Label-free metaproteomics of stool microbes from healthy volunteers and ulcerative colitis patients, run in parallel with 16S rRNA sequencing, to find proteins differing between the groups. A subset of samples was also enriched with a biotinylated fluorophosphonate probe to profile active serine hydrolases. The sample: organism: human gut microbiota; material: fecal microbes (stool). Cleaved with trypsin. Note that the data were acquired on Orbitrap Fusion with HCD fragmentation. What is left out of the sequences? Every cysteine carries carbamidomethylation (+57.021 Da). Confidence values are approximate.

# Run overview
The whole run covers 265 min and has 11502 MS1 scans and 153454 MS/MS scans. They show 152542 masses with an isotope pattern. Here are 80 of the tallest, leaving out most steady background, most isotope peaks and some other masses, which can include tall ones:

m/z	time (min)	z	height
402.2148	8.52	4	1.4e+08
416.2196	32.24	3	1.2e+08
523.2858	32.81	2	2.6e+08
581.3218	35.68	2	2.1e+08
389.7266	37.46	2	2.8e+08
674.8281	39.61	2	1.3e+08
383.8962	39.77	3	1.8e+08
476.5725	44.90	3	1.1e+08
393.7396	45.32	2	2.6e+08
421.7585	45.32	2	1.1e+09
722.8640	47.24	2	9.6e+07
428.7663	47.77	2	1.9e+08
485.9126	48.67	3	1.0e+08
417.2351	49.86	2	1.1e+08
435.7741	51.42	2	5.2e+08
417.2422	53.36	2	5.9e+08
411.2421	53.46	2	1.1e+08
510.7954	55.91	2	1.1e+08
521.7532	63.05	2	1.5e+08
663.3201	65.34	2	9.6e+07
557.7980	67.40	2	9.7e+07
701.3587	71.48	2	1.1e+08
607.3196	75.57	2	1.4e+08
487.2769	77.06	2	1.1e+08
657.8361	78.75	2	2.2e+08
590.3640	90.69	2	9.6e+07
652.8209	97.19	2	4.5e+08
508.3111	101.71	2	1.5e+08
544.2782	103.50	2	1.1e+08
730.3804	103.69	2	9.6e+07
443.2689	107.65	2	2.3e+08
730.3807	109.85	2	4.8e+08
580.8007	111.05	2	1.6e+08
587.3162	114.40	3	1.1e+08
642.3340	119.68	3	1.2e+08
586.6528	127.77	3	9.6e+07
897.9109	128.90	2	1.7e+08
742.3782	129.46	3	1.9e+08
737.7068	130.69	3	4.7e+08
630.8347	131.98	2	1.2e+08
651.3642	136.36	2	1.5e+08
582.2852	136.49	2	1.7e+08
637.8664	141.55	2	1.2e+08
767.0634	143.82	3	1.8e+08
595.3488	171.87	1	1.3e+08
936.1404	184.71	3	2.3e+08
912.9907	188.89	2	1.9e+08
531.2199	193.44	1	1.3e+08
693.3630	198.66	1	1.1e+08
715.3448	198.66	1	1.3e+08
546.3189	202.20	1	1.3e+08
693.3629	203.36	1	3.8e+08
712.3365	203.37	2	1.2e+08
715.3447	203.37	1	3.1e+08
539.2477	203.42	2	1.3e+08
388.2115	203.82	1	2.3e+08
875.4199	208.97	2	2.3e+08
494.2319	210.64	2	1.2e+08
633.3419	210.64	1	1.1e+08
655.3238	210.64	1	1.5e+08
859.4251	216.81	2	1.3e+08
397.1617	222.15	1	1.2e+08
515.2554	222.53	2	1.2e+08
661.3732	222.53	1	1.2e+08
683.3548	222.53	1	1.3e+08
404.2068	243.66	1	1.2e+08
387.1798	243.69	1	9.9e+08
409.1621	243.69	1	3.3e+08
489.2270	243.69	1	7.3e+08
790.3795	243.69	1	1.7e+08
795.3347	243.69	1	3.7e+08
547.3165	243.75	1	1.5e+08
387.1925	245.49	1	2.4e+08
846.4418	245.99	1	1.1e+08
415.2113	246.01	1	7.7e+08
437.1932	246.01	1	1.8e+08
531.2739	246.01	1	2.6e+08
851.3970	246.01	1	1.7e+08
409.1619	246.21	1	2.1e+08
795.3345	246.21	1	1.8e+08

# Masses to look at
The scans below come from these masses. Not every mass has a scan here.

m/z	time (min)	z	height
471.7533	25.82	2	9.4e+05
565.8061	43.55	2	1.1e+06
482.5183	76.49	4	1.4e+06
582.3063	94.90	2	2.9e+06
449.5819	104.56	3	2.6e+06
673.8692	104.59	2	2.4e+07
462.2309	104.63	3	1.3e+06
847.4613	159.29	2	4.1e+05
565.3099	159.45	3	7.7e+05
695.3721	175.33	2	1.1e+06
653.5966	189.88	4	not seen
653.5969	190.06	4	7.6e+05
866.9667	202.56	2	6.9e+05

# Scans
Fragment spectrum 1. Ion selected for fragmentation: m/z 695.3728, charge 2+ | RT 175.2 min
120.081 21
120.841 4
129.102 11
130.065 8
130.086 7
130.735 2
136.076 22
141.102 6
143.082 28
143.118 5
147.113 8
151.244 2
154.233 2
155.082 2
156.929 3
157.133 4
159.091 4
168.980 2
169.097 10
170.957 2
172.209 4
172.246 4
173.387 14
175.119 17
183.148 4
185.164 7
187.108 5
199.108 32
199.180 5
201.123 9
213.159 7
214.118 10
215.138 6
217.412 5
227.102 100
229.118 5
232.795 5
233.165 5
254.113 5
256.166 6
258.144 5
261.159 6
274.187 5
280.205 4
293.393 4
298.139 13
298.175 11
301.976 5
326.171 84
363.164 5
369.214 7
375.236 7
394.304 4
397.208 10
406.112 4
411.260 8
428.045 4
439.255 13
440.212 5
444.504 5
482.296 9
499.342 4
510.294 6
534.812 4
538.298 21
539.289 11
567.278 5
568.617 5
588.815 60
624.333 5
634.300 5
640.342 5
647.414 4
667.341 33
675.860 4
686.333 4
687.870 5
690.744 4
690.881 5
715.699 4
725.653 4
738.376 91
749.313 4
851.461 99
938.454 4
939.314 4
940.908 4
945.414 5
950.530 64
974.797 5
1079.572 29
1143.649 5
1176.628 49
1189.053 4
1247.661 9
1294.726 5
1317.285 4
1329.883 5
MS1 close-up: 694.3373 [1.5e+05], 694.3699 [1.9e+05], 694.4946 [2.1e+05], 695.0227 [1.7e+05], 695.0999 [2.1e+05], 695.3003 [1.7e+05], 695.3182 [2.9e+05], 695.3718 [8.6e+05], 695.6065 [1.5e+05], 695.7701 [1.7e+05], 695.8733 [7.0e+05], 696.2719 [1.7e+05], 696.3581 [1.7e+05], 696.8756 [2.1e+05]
Marked peaks:
175.119 y1 +R
274.187 y2 +V
375.236 y3 +T
538.298 y4 +Y
667.341 y5 +E
738.376 y6 +A
851.461 y7 +I
950.530 y8 +V
1079.572 y9 +E
1176.628 y10 +P
588.815 y10++
1247.661 y11 +A
624.333 y11++
143.082 b1 +(+43.01)-V
214.118 b2 +A
440.212 b4 +PE
141.102 internal-AP-CO
169.097 internal-AP
185.164 internal-VI-CO
199.108 internal-PE-CO
201.123 internal-TV
213.159 internal-VI
227.102 internal-PE
229.118 internal-EV
298.139 internal-APE
326.171 internal-PEV
397.208 internal-APEV
439.255 internal-PEVI
510.294 internal-PEVIA
136.076 immonium Y
Peptide: (+43.01)-VAPEVIAEYTVR
Assignment confidence: fairly high

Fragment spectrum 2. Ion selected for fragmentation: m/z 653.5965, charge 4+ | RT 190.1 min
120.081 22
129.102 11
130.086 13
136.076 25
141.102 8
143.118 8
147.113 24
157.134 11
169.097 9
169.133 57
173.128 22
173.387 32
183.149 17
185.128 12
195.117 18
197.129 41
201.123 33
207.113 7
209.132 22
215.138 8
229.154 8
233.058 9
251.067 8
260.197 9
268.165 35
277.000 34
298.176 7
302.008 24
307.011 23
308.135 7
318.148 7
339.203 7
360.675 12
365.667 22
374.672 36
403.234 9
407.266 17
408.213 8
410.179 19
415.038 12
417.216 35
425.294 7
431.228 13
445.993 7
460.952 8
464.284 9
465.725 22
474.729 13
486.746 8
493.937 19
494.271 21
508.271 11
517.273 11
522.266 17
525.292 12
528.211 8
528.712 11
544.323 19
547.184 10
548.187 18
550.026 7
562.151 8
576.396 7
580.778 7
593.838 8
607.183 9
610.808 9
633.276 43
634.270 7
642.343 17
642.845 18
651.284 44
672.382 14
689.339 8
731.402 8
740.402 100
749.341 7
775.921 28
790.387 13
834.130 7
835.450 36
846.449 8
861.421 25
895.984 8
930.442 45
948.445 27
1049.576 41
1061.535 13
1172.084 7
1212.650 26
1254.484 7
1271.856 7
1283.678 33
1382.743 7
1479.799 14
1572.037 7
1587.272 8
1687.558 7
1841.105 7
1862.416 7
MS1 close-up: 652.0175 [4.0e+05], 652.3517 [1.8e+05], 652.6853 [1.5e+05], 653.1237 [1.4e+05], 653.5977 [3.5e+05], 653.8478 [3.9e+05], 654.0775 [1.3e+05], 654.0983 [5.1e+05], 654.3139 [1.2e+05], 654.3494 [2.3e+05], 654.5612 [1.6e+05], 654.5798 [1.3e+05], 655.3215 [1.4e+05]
Marked peaks:
147.113 y1 +K
260.197 y2 +I
407.266 y3 +F
544.323 y4 +H
672.382 y5 +Q
835.450 y6 +Y
1049.576 y8 +TL
525.292 y8++
1212.650 y9 +Y
1283.678 y10 +A
642.343 y10++
1382.743 y11 +V
1479.799 y12 +P
740.402 y12++
493.937 y12+++
775.921 y13++ +A
410.179 b5
651.284 b8 +PGS
374.672 b9++ +P
861.421 b10 +I
948.445 b11 +S
474.729 b11++
1061.535 b12 +L
129.102 y1-H2O
130.086 y1-NH3
731.402 y12-H2O++
633.276 b8-H2O
365.667 b9-H2O++
930.442 b11-H2O
465.725 b11-H2O++
522.266 b12-H2O++
141.102 internal-AP-CO
157.134 internal-LA-CO
169.097 internal-AP
169.133 internal-PV-CO
173.128 internal-IS-CO
185.128 internal-LA
197.129 internal-PV
201.123 internal-IS
215.138 internal-TL
268.165 internal-APV
298.176 internal-SPI
339.203 internal-APVA
431.228 internal-PVAY
120.081 immonium F
136.076 immonium Y
494.271 y12+++ 13C
642.845 y10++ 13C
Peptide: AGSGHPGSPISLAPVAYTLYQHFIK
Assignment confidence: high

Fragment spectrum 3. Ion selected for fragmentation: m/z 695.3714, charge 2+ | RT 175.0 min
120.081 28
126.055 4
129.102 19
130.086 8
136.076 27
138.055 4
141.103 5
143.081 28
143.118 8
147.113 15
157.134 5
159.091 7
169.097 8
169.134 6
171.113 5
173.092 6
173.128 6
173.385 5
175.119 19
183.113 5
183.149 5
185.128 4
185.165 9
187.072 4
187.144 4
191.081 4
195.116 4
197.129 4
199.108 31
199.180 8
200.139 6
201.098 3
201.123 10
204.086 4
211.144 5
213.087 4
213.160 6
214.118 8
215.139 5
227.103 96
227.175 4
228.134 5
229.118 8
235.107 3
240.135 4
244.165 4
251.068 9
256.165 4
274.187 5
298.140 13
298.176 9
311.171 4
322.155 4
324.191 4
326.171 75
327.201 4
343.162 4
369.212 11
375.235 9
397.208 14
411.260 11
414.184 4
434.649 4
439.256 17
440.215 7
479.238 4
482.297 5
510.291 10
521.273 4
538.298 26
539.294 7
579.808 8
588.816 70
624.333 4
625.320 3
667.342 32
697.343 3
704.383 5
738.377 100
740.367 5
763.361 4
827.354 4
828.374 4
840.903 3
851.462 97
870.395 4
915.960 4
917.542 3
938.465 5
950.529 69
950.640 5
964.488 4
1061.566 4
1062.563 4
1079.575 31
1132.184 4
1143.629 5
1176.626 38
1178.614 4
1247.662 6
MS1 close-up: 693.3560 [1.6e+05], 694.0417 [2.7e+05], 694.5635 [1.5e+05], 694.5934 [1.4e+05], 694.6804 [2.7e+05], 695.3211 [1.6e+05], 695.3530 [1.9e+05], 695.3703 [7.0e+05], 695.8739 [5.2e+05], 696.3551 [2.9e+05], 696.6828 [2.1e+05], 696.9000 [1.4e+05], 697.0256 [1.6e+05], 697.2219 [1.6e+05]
Same precursor as scan 1 and at about the same time. Shared peaks include scan 1's y6, y7, y8, y9, y10, y10++, y11 and y11++.
Marked peaks:
175.119 y1 +R
274.187 y2 +V
375.235 y3 +T
538.298 y4 +Y
667.342 y5 +E
738.377 y6 +A
851.462 y7 +I
950.529 y8 +V
1079.575 y9 +E
1176.626 y10 +P
588.816 y10++
1247.662 y11 +A
624.333 y11++
143.081 b1 +(+43.01)-V
214.118 b2 +A
311.171 b3 +P
440.215 b4 +E
1061.566 y9-H2O
579.808 y10-H2O++
521.273 b5-H2O
141.103 internal-AP-CO
157.134 internal-IA-CO
169.097 internal-AP
173.128 internal-TV-CO
183.113 internal-TV-H2O
185.128 internal-IA
185.165 internal-VI-CO
199.108 internal-PE-CO
201.123 internal-TV
213.160 internal-VI
227.103 internal-PE
229.118 internal-EV
298.140 internal-APE
326.171 internal-PEV
397.208 internal-APEV
439.256 internal-PEVI
510.291 internal-PEVIA
136.076 immonium Y
1062.563 y9-H2O 13C
Peptide: (+43.01)-VAPEVIAEYTVR
Assignment confidence: fairly high

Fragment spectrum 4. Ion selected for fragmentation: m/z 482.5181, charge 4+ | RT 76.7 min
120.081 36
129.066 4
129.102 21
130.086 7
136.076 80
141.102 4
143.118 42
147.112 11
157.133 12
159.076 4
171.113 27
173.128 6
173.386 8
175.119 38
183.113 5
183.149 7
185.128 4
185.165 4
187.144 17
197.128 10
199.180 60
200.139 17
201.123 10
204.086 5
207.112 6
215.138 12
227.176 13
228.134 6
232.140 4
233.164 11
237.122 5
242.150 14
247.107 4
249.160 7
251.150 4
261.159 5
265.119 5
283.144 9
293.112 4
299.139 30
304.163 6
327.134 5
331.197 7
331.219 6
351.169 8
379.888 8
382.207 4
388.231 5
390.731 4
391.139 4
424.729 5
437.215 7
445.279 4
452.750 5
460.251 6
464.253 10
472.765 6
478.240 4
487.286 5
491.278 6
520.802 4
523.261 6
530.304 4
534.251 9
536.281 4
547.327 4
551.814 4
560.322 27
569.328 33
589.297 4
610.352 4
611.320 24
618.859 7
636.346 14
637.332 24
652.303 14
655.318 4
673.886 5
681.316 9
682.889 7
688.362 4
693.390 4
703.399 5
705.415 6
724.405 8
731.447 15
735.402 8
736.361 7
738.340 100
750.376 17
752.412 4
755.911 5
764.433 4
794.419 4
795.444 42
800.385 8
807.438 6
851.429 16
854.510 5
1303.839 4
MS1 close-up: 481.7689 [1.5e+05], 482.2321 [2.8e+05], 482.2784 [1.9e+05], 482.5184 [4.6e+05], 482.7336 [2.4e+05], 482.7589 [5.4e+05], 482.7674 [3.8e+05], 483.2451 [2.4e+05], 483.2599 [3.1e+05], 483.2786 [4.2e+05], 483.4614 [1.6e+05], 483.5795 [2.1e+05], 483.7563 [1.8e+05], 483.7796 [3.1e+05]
Marked peaks:
175.119 y1 +R
331.219 y2 +R
520.802 y8++
569.328 y9++ +P
379.888 y9+++
618.859 y10++ +V
682.889 y11++ +Q
171.113 b2 +IG
228.134 b3 +G
390.731 y6-H2O++
560.322 y9-H2O++
610.352 y10-NH3++
673.886 y11-H2O++
755.911 y12-NH3++
382.207 b5-H2O
143.118 a2
200.139 a3
136.076 immonium Y
Peptide: IGGATYQVPIEVRPDRR
Assignment confidence: high

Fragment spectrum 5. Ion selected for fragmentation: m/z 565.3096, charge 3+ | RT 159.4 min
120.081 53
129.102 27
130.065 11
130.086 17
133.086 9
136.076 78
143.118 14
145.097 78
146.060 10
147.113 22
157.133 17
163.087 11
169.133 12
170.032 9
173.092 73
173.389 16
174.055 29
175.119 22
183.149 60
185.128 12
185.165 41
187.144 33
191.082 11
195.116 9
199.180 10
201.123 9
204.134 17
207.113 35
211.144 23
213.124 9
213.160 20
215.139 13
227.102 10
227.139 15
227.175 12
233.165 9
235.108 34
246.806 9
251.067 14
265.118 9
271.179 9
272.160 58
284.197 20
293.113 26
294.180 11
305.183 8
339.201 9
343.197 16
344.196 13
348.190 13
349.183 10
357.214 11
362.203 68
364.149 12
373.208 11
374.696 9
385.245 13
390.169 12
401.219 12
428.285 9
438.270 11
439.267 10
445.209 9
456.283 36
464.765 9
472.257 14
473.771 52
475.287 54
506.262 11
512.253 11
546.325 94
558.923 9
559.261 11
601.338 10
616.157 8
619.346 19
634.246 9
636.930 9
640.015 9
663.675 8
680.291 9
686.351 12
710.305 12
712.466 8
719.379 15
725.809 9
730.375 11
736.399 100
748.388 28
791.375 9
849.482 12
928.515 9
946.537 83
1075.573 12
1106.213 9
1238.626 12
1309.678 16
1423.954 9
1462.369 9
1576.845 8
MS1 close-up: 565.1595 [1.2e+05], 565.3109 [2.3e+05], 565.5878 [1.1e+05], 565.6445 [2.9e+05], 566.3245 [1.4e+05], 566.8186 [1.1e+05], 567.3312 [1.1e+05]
Marked peaks:
147.113 y1 +K
204.134 y2 +G
305.183 y3 +T
362.203 y4 +G
475.287 y5 +I
546.325 y6 +A
736.399 y7 +W(+3.99)
849.482 y8 +I
946.537 y9 +P
473.771 y9++
1075.573 y10 +E
1309.678 y12 +AY
173.092 b2 +TA
272.160 b3 +V
385.245 b4 +I
456.283 b5 +A
619.346 b6 +Y
748.388 b7 +E
129.102 y1-H2O
130.086 y1-NH3
344.196 y4-H2O
719.379 y7-NH3
464.765 y9-H2O++
438.270 b5-H2O
601.338 b6-H2O
730.375 b7-H2O
145.097 a2
428.285 a5
157.133 internal-IA-CO
183.149 internal-PI-CO
185.128 internal-IA
185.165 internal-VI-CO
207.113 internal-AY-CO
211.144 internal-PI
213.160 internal-VI
227.102 internal-EP
235.108 internal-AY
265.118 internal-YE-CO
284.197 internal-AVI
293.113 internal-YE
343.197 internal-AIGT
348.190 internal-IAY
364.149 internal-AYE
390.169 internal-YEP
401.219 internal-PIW(+3.99)
472.257 internal-PIW(+3.99)A
136.076 immonium Y
Peptide: TAVIAYEPIW(+3.99)AIGTGK
Assignment confidence: fairly high

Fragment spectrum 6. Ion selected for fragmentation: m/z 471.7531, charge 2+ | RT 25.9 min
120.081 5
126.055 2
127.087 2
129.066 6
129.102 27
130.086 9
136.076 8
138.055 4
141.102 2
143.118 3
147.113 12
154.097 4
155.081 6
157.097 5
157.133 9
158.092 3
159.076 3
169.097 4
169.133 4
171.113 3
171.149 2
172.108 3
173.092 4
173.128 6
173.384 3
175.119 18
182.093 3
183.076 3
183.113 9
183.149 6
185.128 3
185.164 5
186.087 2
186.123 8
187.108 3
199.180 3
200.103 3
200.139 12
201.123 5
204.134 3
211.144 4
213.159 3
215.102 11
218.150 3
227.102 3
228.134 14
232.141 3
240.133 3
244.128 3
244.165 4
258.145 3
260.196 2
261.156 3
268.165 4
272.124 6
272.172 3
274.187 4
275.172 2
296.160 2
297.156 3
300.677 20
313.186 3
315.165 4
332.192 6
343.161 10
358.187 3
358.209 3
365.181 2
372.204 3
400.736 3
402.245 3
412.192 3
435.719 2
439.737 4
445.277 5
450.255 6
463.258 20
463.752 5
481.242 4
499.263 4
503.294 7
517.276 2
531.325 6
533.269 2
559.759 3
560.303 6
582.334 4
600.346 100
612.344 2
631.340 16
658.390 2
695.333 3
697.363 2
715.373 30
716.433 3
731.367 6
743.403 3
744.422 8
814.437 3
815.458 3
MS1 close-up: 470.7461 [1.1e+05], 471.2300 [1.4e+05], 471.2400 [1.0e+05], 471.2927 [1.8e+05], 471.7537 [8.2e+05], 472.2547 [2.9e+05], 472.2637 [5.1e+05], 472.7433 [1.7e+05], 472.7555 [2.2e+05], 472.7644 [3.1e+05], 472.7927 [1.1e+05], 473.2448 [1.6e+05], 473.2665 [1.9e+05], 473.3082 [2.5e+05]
Marked peaks:
175.119 y1 +R
274.187 y2 +V
402.245 y3 +Q
503.294 y4 +T
600.346 y5 +P
300.677 y5++
715.373 y6 +D
358.187 y6++
814.437 y7 +V
129.066 b2 +AG
228.134 b3 +V
343.161 b4 +D
158.092 y1-NH3
582.334 y5-H2O
697.363 y6-H2O
200.139 a3
315.165 a4
272.124 internal-GVD
Peptide: AGVDPTQVR
Assignment confidence: high

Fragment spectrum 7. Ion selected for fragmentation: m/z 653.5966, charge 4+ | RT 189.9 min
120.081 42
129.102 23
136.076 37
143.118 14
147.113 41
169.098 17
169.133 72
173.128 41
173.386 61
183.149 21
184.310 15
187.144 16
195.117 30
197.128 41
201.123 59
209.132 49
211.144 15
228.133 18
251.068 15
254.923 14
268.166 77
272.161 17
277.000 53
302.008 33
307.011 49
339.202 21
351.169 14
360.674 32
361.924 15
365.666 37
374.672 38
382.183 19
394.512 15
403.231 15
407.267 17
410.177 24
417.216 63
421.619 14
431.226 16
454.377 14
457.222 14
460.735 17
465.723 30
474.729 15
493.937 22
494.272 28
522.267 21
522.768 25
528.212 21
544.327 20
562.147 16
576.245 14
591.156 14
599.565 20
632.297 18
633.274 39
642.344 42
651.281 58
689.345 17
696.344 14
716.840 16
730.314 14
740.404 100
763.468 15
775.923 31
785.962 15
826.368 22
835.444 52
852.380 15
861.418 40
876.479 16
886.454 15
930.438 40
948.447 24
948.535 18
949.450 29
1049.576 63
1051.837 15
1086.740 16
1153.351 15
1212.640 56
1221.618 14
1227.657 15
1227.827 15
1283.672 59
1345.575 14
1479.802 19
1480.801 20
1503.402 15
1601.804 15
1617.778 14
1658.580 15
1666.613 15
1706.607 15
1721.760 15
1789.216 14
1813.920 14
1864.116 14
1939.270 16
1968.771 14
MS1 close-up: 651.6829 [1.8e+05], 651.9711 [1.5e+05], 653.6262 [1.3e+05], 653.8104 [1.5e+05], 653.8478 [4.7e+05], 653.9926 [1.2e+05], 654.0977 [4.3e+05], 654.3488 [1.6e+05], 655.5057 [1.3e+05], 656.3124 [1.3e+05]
Same precursor as scan 2 and at about the same time. Shared peaks include that scan's y8, y9, y10, y10++, y12, y12++, y12+++ and y13++.
Marked peaks:
147.113 y1 +K
407.267 y3 +FI
544.327 y4 +H
835.444 y6 +YQ
948.535 y7 +L
1049.576 y8 +T
1212.640 y9 +Y
1283.672 y10 +A
642.344 y10++
1479.802 y12 +PV
740.404 y12++
493.937 y12+++
775.923 y13++ +A
410.177 b5
651.281 b8 +PGS
374.672 b9++ +P
861.418 b10 +I
948.447 b11 +S
474.729 b11++
129.102 y1-H2O
633.274 b8-H2O
730.314 b9-H2O
365.666 b9-H2O++
930.438 b11-H2O
465.723 b11-H2O++
522.267 b12-H2O++
382.183 a5
268.166 internal-APV
272.161 internal-SLA
339.202 internal-APVA
431.226 internal-PVAY
120.081 immonium F
136.076 immonium Y
494.272 y12+++ 13C
522.768 b12-H2O++ 13C
1480.801 y12 13C
Peptide: AGSGHPGSPISLAPVAYTLYQHFIK
Assignment confidence: high

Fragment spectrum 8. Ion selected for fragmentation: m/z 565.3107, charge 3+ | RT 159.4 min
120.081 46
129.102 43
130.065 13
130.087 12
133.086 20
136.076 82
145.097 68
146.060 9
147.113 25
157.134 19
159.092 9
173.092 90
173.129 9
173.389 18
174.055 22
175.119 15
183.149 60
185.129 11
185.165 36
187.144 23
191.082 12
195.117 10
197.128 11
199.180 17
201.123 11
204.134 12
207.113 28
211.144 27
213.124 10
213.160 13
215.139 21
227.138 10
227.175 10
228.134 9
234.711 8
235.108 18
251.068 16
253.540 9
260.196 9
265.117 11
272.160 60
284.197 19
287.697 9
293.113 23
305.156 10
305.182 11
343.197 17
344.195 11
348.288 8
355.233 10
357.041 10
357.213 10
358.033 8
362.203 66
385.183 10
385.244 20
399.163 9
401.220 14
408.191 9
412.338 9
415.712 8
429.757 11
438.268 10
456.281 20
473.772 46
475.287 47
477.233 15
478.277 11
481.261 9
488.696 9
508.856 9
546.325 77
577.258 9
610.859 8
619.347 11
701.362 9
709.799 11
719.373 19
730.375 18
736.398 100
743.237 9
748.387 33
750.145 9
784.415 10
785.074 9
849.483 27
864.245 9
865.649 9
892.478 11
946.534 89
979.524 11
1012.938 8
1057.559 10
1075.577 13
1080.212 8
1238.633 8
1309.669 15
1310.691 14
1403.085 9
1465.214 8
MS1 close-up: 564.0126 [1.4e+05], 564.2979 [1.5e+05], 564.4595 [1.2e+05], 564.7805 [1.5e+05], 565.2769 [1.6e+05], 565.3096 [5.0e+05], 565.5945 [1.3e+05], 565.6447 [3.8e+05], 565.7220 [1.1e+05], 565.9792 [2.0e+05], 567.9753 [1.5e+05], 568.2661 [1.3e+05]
Same precursor as scan 5 and at about the same time. The peaks in common include scan 5's y5, y6, y7, y8, y9, y9++, y10 and y12.
Marked peaks:
147.113 y1 +K
204.134 y2 +G
305.182 y3 +T
362.203 y4 +G
475.287 y5 +I
546.325 y6 +A
736.398 y7 +W(+3.99)
849.483 y8 +I
946.534 y9 +P
473.772 y9++
1075.577 y10 +E
1238.633 y11 +Y
1309.669 y12 +A
173.092 b2 +TA
272.160 b3 +V
385.244 b4 +I
456.281 b5 +A
619.347 b6 +Y
748.387 b7 +E
129.102 y1-H2O
130.087 y1-NH3
344.195 y4-H2O
719.373 y7-NH3
1057.559 y10-H2O
438.268 b5-H2O
730.375 b7-H2O
145.097 a2
157.134 internal-IA-CO
183.149 internal-PI-CO
185.129 internal-IA
185.165 internal-VI-CO
207.113 internal-AY-CO
211.144 internal-PI
213.160 internal-VI
235.108 internal-AY
265.117 internal-YE-CO
284.197 internal-AVI
293.113 internal-YE
343.197 internal-AIGT
355.233 internal-AVIA
401.220 internal-PIW(+3.99)
477.233 internal-IAYE
136.076 immonium Y
159.092 immonium W
Peptide: TAVIAYEPIW(+3.99)AIGTGK
Assignment confidence: fairly high

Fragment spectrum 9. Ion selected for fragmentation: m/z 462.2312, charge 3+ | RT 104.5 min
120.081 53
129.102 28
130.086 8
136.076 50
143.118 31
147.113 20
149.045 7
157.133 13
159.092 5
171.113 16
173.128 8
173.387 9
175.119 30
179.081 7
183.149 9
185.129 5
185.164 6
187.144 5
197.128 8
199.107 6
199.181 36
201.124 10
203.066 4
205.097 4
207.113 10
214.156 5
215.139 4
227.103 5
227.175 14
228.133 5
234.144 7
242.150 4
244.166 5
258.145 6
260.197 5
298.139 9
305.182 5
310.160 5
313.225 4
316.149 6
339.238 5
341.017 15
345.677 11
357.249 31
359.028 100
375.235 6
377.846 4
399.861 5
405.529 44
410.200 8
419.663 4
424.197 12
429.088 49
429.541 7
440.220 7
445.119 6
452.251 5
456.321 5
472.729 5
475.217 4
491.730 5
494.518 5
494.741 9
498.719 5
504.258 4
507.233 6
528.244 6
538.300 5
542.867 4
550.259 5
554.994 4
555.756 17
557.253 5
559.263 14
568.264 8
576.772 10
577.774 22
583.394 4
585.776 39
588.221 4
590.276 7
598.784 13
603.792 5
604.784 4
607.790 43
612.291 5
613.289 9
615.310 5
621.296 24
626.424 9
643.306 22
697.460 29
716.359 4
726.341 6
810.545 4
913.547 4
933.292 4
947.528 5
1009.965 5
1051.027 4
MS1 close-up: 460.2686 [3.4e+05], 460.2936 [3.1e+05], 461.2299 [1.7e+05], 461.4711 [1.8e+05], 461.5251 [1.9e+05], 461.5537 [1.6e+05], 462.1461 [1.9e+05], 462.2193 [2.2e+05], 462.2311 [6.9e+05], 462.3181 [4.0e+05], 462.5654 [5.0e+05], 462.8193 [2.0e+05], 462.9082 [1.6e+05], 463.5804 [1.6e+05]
Relative to scan 3, the neutral mass is about 5.06 Da lighter. Recurring here: scan 3's y1, y3 and y4.
Marked peaks:
175.119 y1 +R
375.235 y3 +TV
538.300 y4 +Y
494.741 y8++
559.263 y9++ +E
607.790 y10++ +P
405.529 y10+++
643.306 y11++ +A
171.113 b2 +VA
550.259 y9-H2O++
598.784 y10-H2O++
143.118 a2
298.139 internal-APE
136.076 immonium Y
Peptide: VAPEVIAEYTVR with a calcium ion in place of two protons (+37.947 Da) (unlocalised)
Assignment confidence: fairly high

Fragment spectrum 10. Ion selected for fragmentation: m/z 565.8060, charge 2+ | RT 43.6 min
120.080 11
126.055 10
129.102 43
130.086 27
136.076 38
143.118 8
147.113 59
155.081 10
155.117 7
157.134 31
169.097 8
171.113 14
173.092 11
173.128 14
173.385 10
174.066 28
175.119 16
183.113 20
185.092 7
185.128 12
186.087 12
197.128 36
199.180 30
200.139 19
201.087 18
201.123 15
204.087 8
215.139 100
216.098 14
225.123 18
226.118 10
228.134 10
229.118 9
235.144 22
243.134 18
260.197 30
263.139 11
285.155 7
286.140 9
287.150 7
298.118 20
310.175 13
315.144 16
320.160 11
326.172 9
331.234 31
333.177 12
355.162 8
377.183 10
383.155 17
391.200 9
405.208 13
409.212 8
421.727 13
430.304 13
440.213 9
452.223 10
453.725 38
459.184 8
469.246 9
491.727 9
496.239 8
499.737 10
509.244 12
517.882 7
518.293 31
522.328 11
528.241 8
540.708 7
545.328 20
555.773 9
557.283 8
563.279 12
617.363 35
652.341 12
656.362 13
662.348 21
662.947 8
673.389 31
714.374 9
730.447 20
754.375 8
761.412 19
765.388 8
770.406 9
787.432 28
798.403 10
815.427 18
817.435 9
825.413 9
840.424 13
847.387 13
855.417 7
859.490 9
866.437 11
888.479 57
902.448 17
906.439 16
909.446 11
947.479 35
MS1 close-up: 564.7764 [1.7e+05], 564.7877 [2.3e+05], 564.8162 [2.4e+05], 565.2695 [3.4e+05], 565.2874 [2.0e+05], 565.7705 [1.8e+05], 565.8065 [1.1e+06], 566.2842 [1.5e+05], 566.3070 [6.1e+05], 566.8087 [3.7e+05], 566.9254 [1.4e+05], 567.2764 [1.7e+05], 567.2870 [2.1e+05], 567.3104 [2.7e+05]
Marked peaks:
147.113 y1 +K
260.197 y2 +L
331.234 y3 +A
430.304 y4 +V
545.328 y5 +D
673.389 y6 +Q
787.432 y7 +N
888.479 y8 +T
243.134 b2 +EL
129.102 y1-H2O
130.086 y1-NH3
656.362 y6-NH3
770.406 y7-NH3
225.123 b2-H2O
326.172 b3-H2O
440.213 b4-H2O
215.139 a2
286.140 internal-DVA
459.184 internal-TNQD
Peptide: ELTNQDVALK
Assignment confidence: high

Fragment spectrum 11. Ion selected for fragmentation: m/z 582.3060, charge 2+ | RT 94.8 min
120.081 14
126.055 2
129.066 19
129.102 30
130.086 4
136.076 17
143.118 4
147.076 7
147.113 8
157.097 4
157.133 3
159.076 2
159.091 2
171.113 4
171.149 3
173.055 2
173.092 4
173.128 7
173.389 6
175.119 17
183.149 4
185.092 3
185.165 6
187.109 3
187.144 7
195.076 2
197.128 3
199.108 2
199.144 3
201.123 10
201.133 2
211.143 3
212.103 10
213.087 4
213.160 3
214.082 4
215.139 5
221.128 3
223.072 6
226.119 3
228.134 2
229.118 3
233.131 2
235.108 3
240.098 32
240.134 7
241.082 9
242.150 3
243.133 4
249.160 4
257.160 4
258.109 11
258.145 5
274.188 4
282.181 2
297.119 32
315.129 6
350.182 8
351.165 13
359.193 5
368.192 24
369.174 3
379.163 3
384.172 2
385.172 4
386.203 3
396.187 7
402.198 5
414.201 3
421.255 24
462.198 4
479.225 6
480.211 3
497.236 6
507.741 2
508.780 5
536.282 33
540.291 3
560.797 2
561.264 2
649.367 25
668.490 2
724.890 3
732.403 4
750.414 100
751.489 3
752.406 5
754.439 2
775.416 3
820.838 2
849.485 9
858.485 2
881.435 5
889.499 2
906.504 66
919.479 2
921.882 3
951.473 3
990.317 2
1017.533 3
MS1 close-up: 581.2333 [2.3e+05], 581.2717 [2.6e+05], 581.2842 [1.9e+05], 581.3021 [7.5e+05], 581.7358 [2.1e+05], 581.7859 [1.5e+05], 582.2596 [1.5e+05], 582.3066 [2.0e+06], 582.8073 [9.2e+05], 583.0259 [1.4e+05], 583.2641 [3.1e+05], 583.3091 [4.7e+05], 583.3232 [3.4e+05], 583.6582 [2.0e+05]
Marked peaks:
175.119 y1 +R
274.188 y2 +V
421.255 y3 +F
536.282 y4 +D
649.367 y5 +I
750.414 y6 +T
849.485 y7 +V
906.504 y8 +G
258.109 b2 +EQ
315.129 b3 +G
414.201 b4 +V
257.160 y2-NH3
732.403 y6-H2O
1017.533 y9-NH3
508.780 y9-H2O++
240.098 b2-H2O
241.082 b2-NH3
297.119 b3-H2O
396.187 b4-H2O
497.236 b5-H2O
386.203 a4
129.102 internal-GV-CO
157.097 internal-GV
173.128 internal-VT-CO
187.144 internal-TI-CO
197.128 internal-TI-H2O
201.123 internal-VT
215.139 internal-TI
229.118 internal-ID
240.134 internal-GVT-H2O
258.145 internal-GVT
120.081 immonium F
Peptide: EQGVTIDFVR
Assignment confidence: high

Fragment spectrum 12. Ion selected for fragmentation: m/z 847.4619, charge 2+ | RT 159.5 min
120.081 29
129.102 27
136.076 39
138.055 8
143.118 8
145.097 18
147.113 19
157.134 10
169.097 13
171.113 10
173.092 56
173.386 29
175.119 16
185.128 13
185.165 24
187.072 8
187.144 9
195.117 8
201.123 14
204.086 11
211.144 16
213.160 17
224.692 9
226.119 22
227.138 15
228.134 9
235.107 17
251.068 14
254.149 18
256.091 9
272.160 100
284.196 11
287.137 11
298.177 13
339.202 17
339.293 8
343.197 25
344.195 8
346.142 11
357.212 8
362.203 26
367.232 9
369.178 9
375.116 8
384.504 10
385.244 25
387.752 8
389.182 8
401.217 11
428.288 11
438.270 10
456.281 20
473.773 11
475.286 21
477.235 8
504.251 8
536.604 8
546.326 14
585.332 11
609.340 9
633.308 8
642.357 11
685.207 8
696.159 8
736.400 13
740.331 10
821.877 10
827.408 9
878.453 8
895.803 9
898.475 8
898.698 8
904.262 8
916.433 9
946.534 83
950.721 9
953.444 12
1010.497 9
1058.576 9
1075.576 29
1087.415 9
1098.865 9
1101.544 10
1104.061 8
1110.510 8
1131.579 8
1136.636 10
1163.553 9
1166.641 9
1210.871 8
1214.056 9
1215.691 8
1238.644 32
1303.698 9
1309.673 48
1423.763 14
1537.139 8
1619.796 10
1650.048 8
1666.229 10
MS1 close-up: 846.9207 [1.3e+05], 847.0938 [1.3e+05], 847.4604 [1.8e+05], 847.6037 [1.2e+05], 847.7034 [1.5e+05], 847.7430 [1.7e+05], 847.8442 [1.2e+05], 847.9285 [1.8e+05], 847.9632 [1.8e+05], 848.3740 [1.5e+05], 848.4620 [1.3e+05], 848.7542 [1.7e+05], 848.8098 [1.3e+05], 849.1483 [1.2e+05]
The same neutral mass as scan 8, in a different charge state and at about the same time. The peaks in common include that scan's y5, y6, y7, y9, y9++, y10, y11 and y12.
Marked peaks:
147.113 y1 +K
362.203 y4 +GTG
475.286 y5 +I
546.326 y6 +A
736.400 y7 +W(+3.99)
946.534 y9 +PI
473.773 y9++
1075.576 y10 +E
1238.644 y11 +Y
1309.673 y12 +A
173.092 b2 +TA
272.160 b3 +V
385.244 b4 +I
456.281 b5 +A
129.102 y1-H2O
344.195 y4-H2O
254.149 b3-H2O
367.232 b4-H2O
438.270 b5-H2O
145.097 a2
428.288 a5
143.118 internal-AV-CO
157.134 internal-IA-CO
171.113 internal-AV
185.128 internal-IA
185.165 internal-VI-CO
211.144 internal-PI
213.160 internal-VI
235.107 internal-AY
284.196 internal-AVI
343.197 internal-AIGT
401.217 internal-PIW(+3.99)
477.235 internal-IAYE
642.357 internal-PIW(+3.99)AIG
136.076 immonium Y
Peptide: TAVIAYEPIW(+3.99)AIGTGK
Assignment confidence: fairly high

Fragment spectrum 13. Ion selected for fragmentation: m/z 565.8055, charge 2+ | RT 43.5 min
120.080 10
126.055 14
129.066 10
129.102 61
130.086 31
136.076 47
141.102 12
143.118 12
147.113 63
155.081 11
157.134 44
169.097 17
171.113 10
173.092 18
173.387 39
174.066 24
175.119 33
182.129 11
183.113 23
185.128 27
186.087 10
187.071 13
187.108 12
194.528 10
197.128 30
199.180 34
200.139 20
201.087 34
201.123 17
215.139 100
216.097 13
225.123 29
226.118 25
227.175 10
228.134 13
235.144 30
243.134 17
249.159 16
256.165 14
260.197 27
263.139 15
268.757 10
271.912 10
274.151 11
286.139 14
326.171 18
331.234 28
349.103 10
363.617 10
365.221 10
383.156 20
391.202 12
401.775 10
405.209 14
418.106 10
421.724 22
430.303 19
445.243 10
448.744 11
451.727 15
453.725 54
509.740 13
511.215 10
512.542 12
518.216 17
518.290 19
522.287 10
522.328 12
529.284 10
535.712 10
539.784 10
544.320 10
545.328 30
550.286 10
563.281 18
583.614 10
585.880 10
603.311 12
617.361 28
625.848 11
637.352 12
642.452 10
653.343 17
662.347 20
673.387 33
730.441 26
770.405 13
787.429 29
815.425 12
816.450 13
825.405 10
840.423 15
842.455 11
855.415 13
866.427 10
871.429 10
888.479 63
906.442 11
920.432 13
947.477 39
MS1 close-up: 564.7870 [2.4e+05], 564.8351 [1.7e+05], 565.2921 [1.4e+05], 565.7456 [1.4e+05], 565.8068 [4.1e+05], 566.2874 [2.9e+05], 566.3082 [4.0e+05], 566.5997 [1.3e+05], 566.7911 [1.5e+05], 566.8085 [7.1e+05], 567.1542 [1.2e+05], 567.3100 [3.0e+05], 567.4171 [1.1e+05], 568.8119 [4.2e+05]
Same precursor as scan 10 and at about the same time. Shared peaks include scan 10's y1, y2, y3, y4, y5, y6, y7 and y8.
Marked peaks:
147.113 y1 +K
260.197 y2 +L
331.234 y3 +A
430.303 y4 +V
545.328 y5 +D
673.387 y6 +Q
787.429 y7 +N
888.479 y8 +T
243.134 b2 +EL
129.102 y1-H2O
130.086 y1-NH3
770.405 y7-NH3
225.123 b2-H2O
326.171 b3-H2O
215.139 a2
286.139 internal-DVA
Peptide: ELTNQDVALK
Assignment confidence: high

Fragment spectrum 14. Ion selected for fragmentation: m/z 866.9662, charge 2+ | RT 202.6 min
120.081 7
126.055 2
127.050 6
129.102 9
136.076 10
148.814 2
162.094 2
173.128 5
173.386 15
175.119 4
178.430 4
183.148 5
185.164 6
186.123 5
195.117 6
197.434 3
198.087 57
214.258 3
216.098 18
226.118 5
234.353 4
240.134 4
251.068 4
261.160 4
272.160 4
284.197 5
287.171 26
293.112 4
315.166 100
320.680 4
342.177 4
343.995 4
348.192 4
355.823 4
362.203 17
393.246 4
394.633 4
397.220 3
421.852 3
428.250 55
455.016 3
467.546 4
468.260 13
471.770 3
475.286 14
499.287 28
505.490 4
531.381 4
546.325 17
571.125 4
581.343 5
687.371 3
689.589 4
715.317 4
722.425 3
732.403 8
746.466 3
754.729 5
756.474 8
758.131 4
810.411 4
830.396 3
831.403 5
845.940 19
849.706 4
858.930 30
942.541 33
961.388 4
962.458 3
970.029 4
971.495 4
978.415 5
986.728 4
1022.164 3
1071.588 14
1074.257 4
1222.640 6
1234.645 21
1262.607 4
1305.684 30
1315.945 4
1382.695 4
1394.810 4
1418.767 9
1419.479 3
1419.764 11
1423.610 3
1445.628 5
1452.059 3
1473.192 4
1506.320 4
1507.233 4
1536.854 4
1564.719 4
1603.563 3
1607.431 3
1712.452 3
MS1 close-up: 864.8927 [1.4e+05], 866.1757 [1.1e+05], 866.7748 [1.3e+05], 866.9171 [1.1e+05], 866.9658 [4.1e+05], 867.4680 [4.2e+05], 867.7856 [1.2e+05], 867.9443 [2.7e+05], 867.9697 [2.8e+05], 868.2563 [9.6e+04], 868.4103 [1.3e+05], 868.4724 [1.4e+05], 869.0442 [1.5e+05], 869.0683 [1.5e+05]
Against scan 8, the neutral mass is about 39.01 Da heavier. The peaks in common include that scan's y4, y5 and y6.
Marked peaks:
362.203 y4
475.286 y5 +I
546.325 y6 +A
732.403 y7 +W
942.541 y9 +PI
471.770 y9++
1071.588 y10 +E
1234.645 y11 +Y
1305.684 y12 +A
1418.767 y13 +I
216.098 b2 +(+43.01)-TA
315.166 b3 +V
428.250 b4 +I
499.287 b5 +A
129.102 y1-H2O
186.123 y2-H2O
198.087 b2-H2O
287.171 a3
272.160 internal-IGT
284.197 internal-AVI
293.112 internal-YE
348.192 internal-IAY
397.220 internal-PIW
468.260 internal-PIWA
581.343 internal-PIWAI
136.076 immonium Y
1419.764 y13 13C
Peptide: (+43.01)-TAVIAYEPIWAIGTGK
Assignment confidence: fairly high

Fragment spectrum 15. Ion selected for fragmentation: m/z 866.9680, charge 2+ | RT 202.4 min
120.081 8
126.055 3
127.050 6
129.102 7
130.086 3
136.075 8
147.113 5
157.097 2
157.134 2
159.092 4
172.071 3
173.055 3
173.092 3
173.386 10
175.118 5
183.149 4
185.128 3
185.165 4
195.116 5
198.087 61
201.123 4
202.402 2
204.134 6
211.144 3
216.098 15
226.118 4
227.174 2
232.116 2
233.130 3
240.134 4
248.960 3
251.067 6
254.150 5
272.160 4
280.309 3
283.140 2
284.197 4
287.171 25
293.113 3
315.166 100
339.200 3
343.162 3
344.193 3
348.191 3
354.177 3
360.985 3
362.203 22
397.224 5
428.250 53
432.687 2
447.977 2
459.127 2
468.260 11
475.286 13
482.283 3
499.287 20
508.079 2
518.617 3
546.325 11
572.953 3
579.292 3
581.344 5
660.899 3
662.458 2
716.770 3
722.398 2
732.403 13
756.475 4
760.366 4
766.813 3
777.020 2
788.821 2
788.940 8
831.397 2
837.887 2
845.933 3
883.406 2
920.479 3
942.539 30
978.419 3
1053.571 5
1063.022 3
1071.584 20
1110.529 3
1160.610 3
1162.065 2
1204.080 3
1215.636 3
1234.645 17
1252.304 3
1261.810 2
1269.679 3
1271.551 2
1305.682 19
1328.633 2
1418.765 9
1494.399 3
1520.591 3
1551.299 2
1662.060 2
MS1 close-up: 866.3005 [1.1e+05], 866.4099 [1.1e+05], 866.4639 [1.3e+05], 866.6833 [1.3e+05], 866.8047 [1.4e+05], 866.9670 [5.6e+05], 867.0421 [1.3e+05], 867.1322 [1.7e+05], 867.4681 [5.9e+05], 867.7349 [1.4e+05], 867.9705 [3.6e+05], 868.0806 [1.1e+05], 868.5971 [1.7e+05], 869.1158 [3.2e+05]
Same precursor as scan 14 and at about the same time. Recurring here: scan 14's y5, y6, y7, y9, y10, y11, y12 and y13.
Marked peaks:
147.113 y1 +K
204.134 y2 +G
362.203 y4 +GT
475.286 y5 +I
546.325 y6 +A
732.403 y7 +W
942.539 y9 +PI
1071.584 y10 +E
1234.645 y11 +Y
1305.682 y12 +A
1418.765 y13 +I
216.098 b2 +(+43.01)-TA
315.166 b3 +V
428.250 b4 +I
499.287 b5 +A
129.102 y1-H2O
130.086 y1-NH3
344.193 y4-H2O
1053.571 y10-H2O
198.087 b2-H2O
287.171 a3
157.134 internal-IA-CO
183.149 internal-PI-CO
185.128 internal-IA
211.144 internal-PI
254.150 internal-IGT-H2O
272.160 internal-IGT
284.197 internal-AVI
293.113 internal-YE
348.191 internal-IAY
397.224 internal-PIW
468.260 internal-PIWA
581.344 internal-PIWAI
136.075 immonium Y
159.092 immonium W
Peptide: (+43.01)-TAVIAYEPIWAIGTGK
Assignment confidence: fairly high

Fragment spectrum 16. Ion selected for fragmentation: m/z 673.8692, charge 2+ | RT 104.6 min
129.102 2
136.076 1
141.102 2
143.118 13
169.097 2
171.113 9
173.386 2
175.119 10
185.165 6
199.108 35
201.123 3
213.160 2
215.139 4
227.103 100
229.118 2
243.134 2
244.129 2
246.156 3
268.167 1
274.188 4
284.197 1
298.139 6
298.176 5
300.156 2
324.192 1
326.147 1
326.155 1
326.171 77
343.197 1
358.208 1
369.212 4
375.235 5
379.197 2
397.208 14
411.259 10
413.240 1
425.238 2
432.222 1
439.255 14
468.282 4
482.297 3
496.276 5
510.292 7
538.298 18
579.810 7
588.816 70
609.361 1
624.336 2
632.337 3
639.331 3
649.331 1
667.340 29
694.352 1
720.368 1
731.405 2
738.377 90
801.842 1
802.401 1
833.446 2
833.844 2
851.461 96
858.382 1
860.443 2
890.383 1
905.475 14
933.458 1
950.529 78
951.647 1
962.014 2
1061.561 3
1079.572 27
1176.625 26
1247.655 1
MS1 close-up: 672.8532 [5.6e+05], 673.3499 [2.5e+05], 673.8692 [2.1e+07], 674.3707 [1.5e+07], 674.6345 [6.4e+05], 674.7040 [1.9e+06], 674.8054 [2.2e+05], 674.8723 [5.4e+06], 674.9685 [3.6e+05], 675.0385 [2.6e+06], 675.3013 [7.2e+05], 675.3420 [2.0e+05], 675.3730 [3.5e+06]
Against scan 9, the neutral mass is about 37.95 Da lighter. Recurring here: that scan's b2, y1, y3 and y4. Shifted by that mass, divided by the ion's charge: scan 9's y10++ to 588.816, y11++ to 624.336.
Marked peaks:
175.119 y1 +R
274.188 y2 +V
375.235 y3 +T
538.298 y4 +Y
667.340 y5 +E
738.377 y6 +A
851.461 y7 +I
950.529 y8 +V
1079.572 y9 +E
1176.625 y10 +P
588.816 y10++
1247.655 y11 +A
624.336 y11++
171.113 b2 +VA
268.167 b3 +P
397.208 b4 +E
496.276 b5 +V
609.361 b6 +I
358.208 y3-NH3
649.331 y5-H2O
720.368 y6-H2O
833.446 y7-H2O
1061.561 y9-H2O
579.810 y10-H2O++
379.197 b4-H2O
143.118 a2
369.212 a4
468.282 a5
141.102 internal-AP-CO
169.097 internal-AP
185.165 internal-VI-CO
199.108 internal-PE-CO
201.123 internal-TV
213.160 internal-VI
227.103 internal-PE
229.118 internal-EV
284.197 internal-VIA
298.139 internal-APE
326.171 internal-PEV
413.240 internal-EVIA
439.255 internal-PEVI
510.292 internal-PEVIA
639.331 internal-PEVIAE
136.076 immonium Y
Peptide: VAPEVIAEYTVR
Assignment confidence: high

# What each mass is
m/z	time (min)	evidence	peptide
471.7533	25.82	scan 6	AGVDPTQVR
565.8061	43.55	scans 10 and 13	ELTNQDVALK
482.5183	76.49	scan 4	IGGATYQVPIEVRPDRR
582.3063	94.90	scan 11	EQGVTIDFVR
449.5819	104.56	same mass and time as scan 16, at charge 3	VAPEVIAEYTVR
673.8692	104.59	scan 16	VAPEVIAEYTVR
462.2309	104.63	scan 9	VAPEVIAEYTVR plus a calcium ion in place of two protons (+37.947 Da), site not determined
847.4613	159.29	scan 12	TAVIAYEPIW(+3.99)AIGTGK
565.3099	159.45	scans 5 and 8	TAVIAYEPIW(+3.99)AIGTGK
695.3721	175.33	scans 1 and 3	(+43.01)-VAPEVIAEYTVR
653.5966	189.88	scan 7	AGSGHPGSPISLAPVAYTLYQHFIK
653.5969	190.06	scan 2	AGSGHPGSPISLAPVAYTLYQHFIK
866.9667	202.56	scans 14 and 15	(+43.01)-TAVIAYEPIWAIGTGK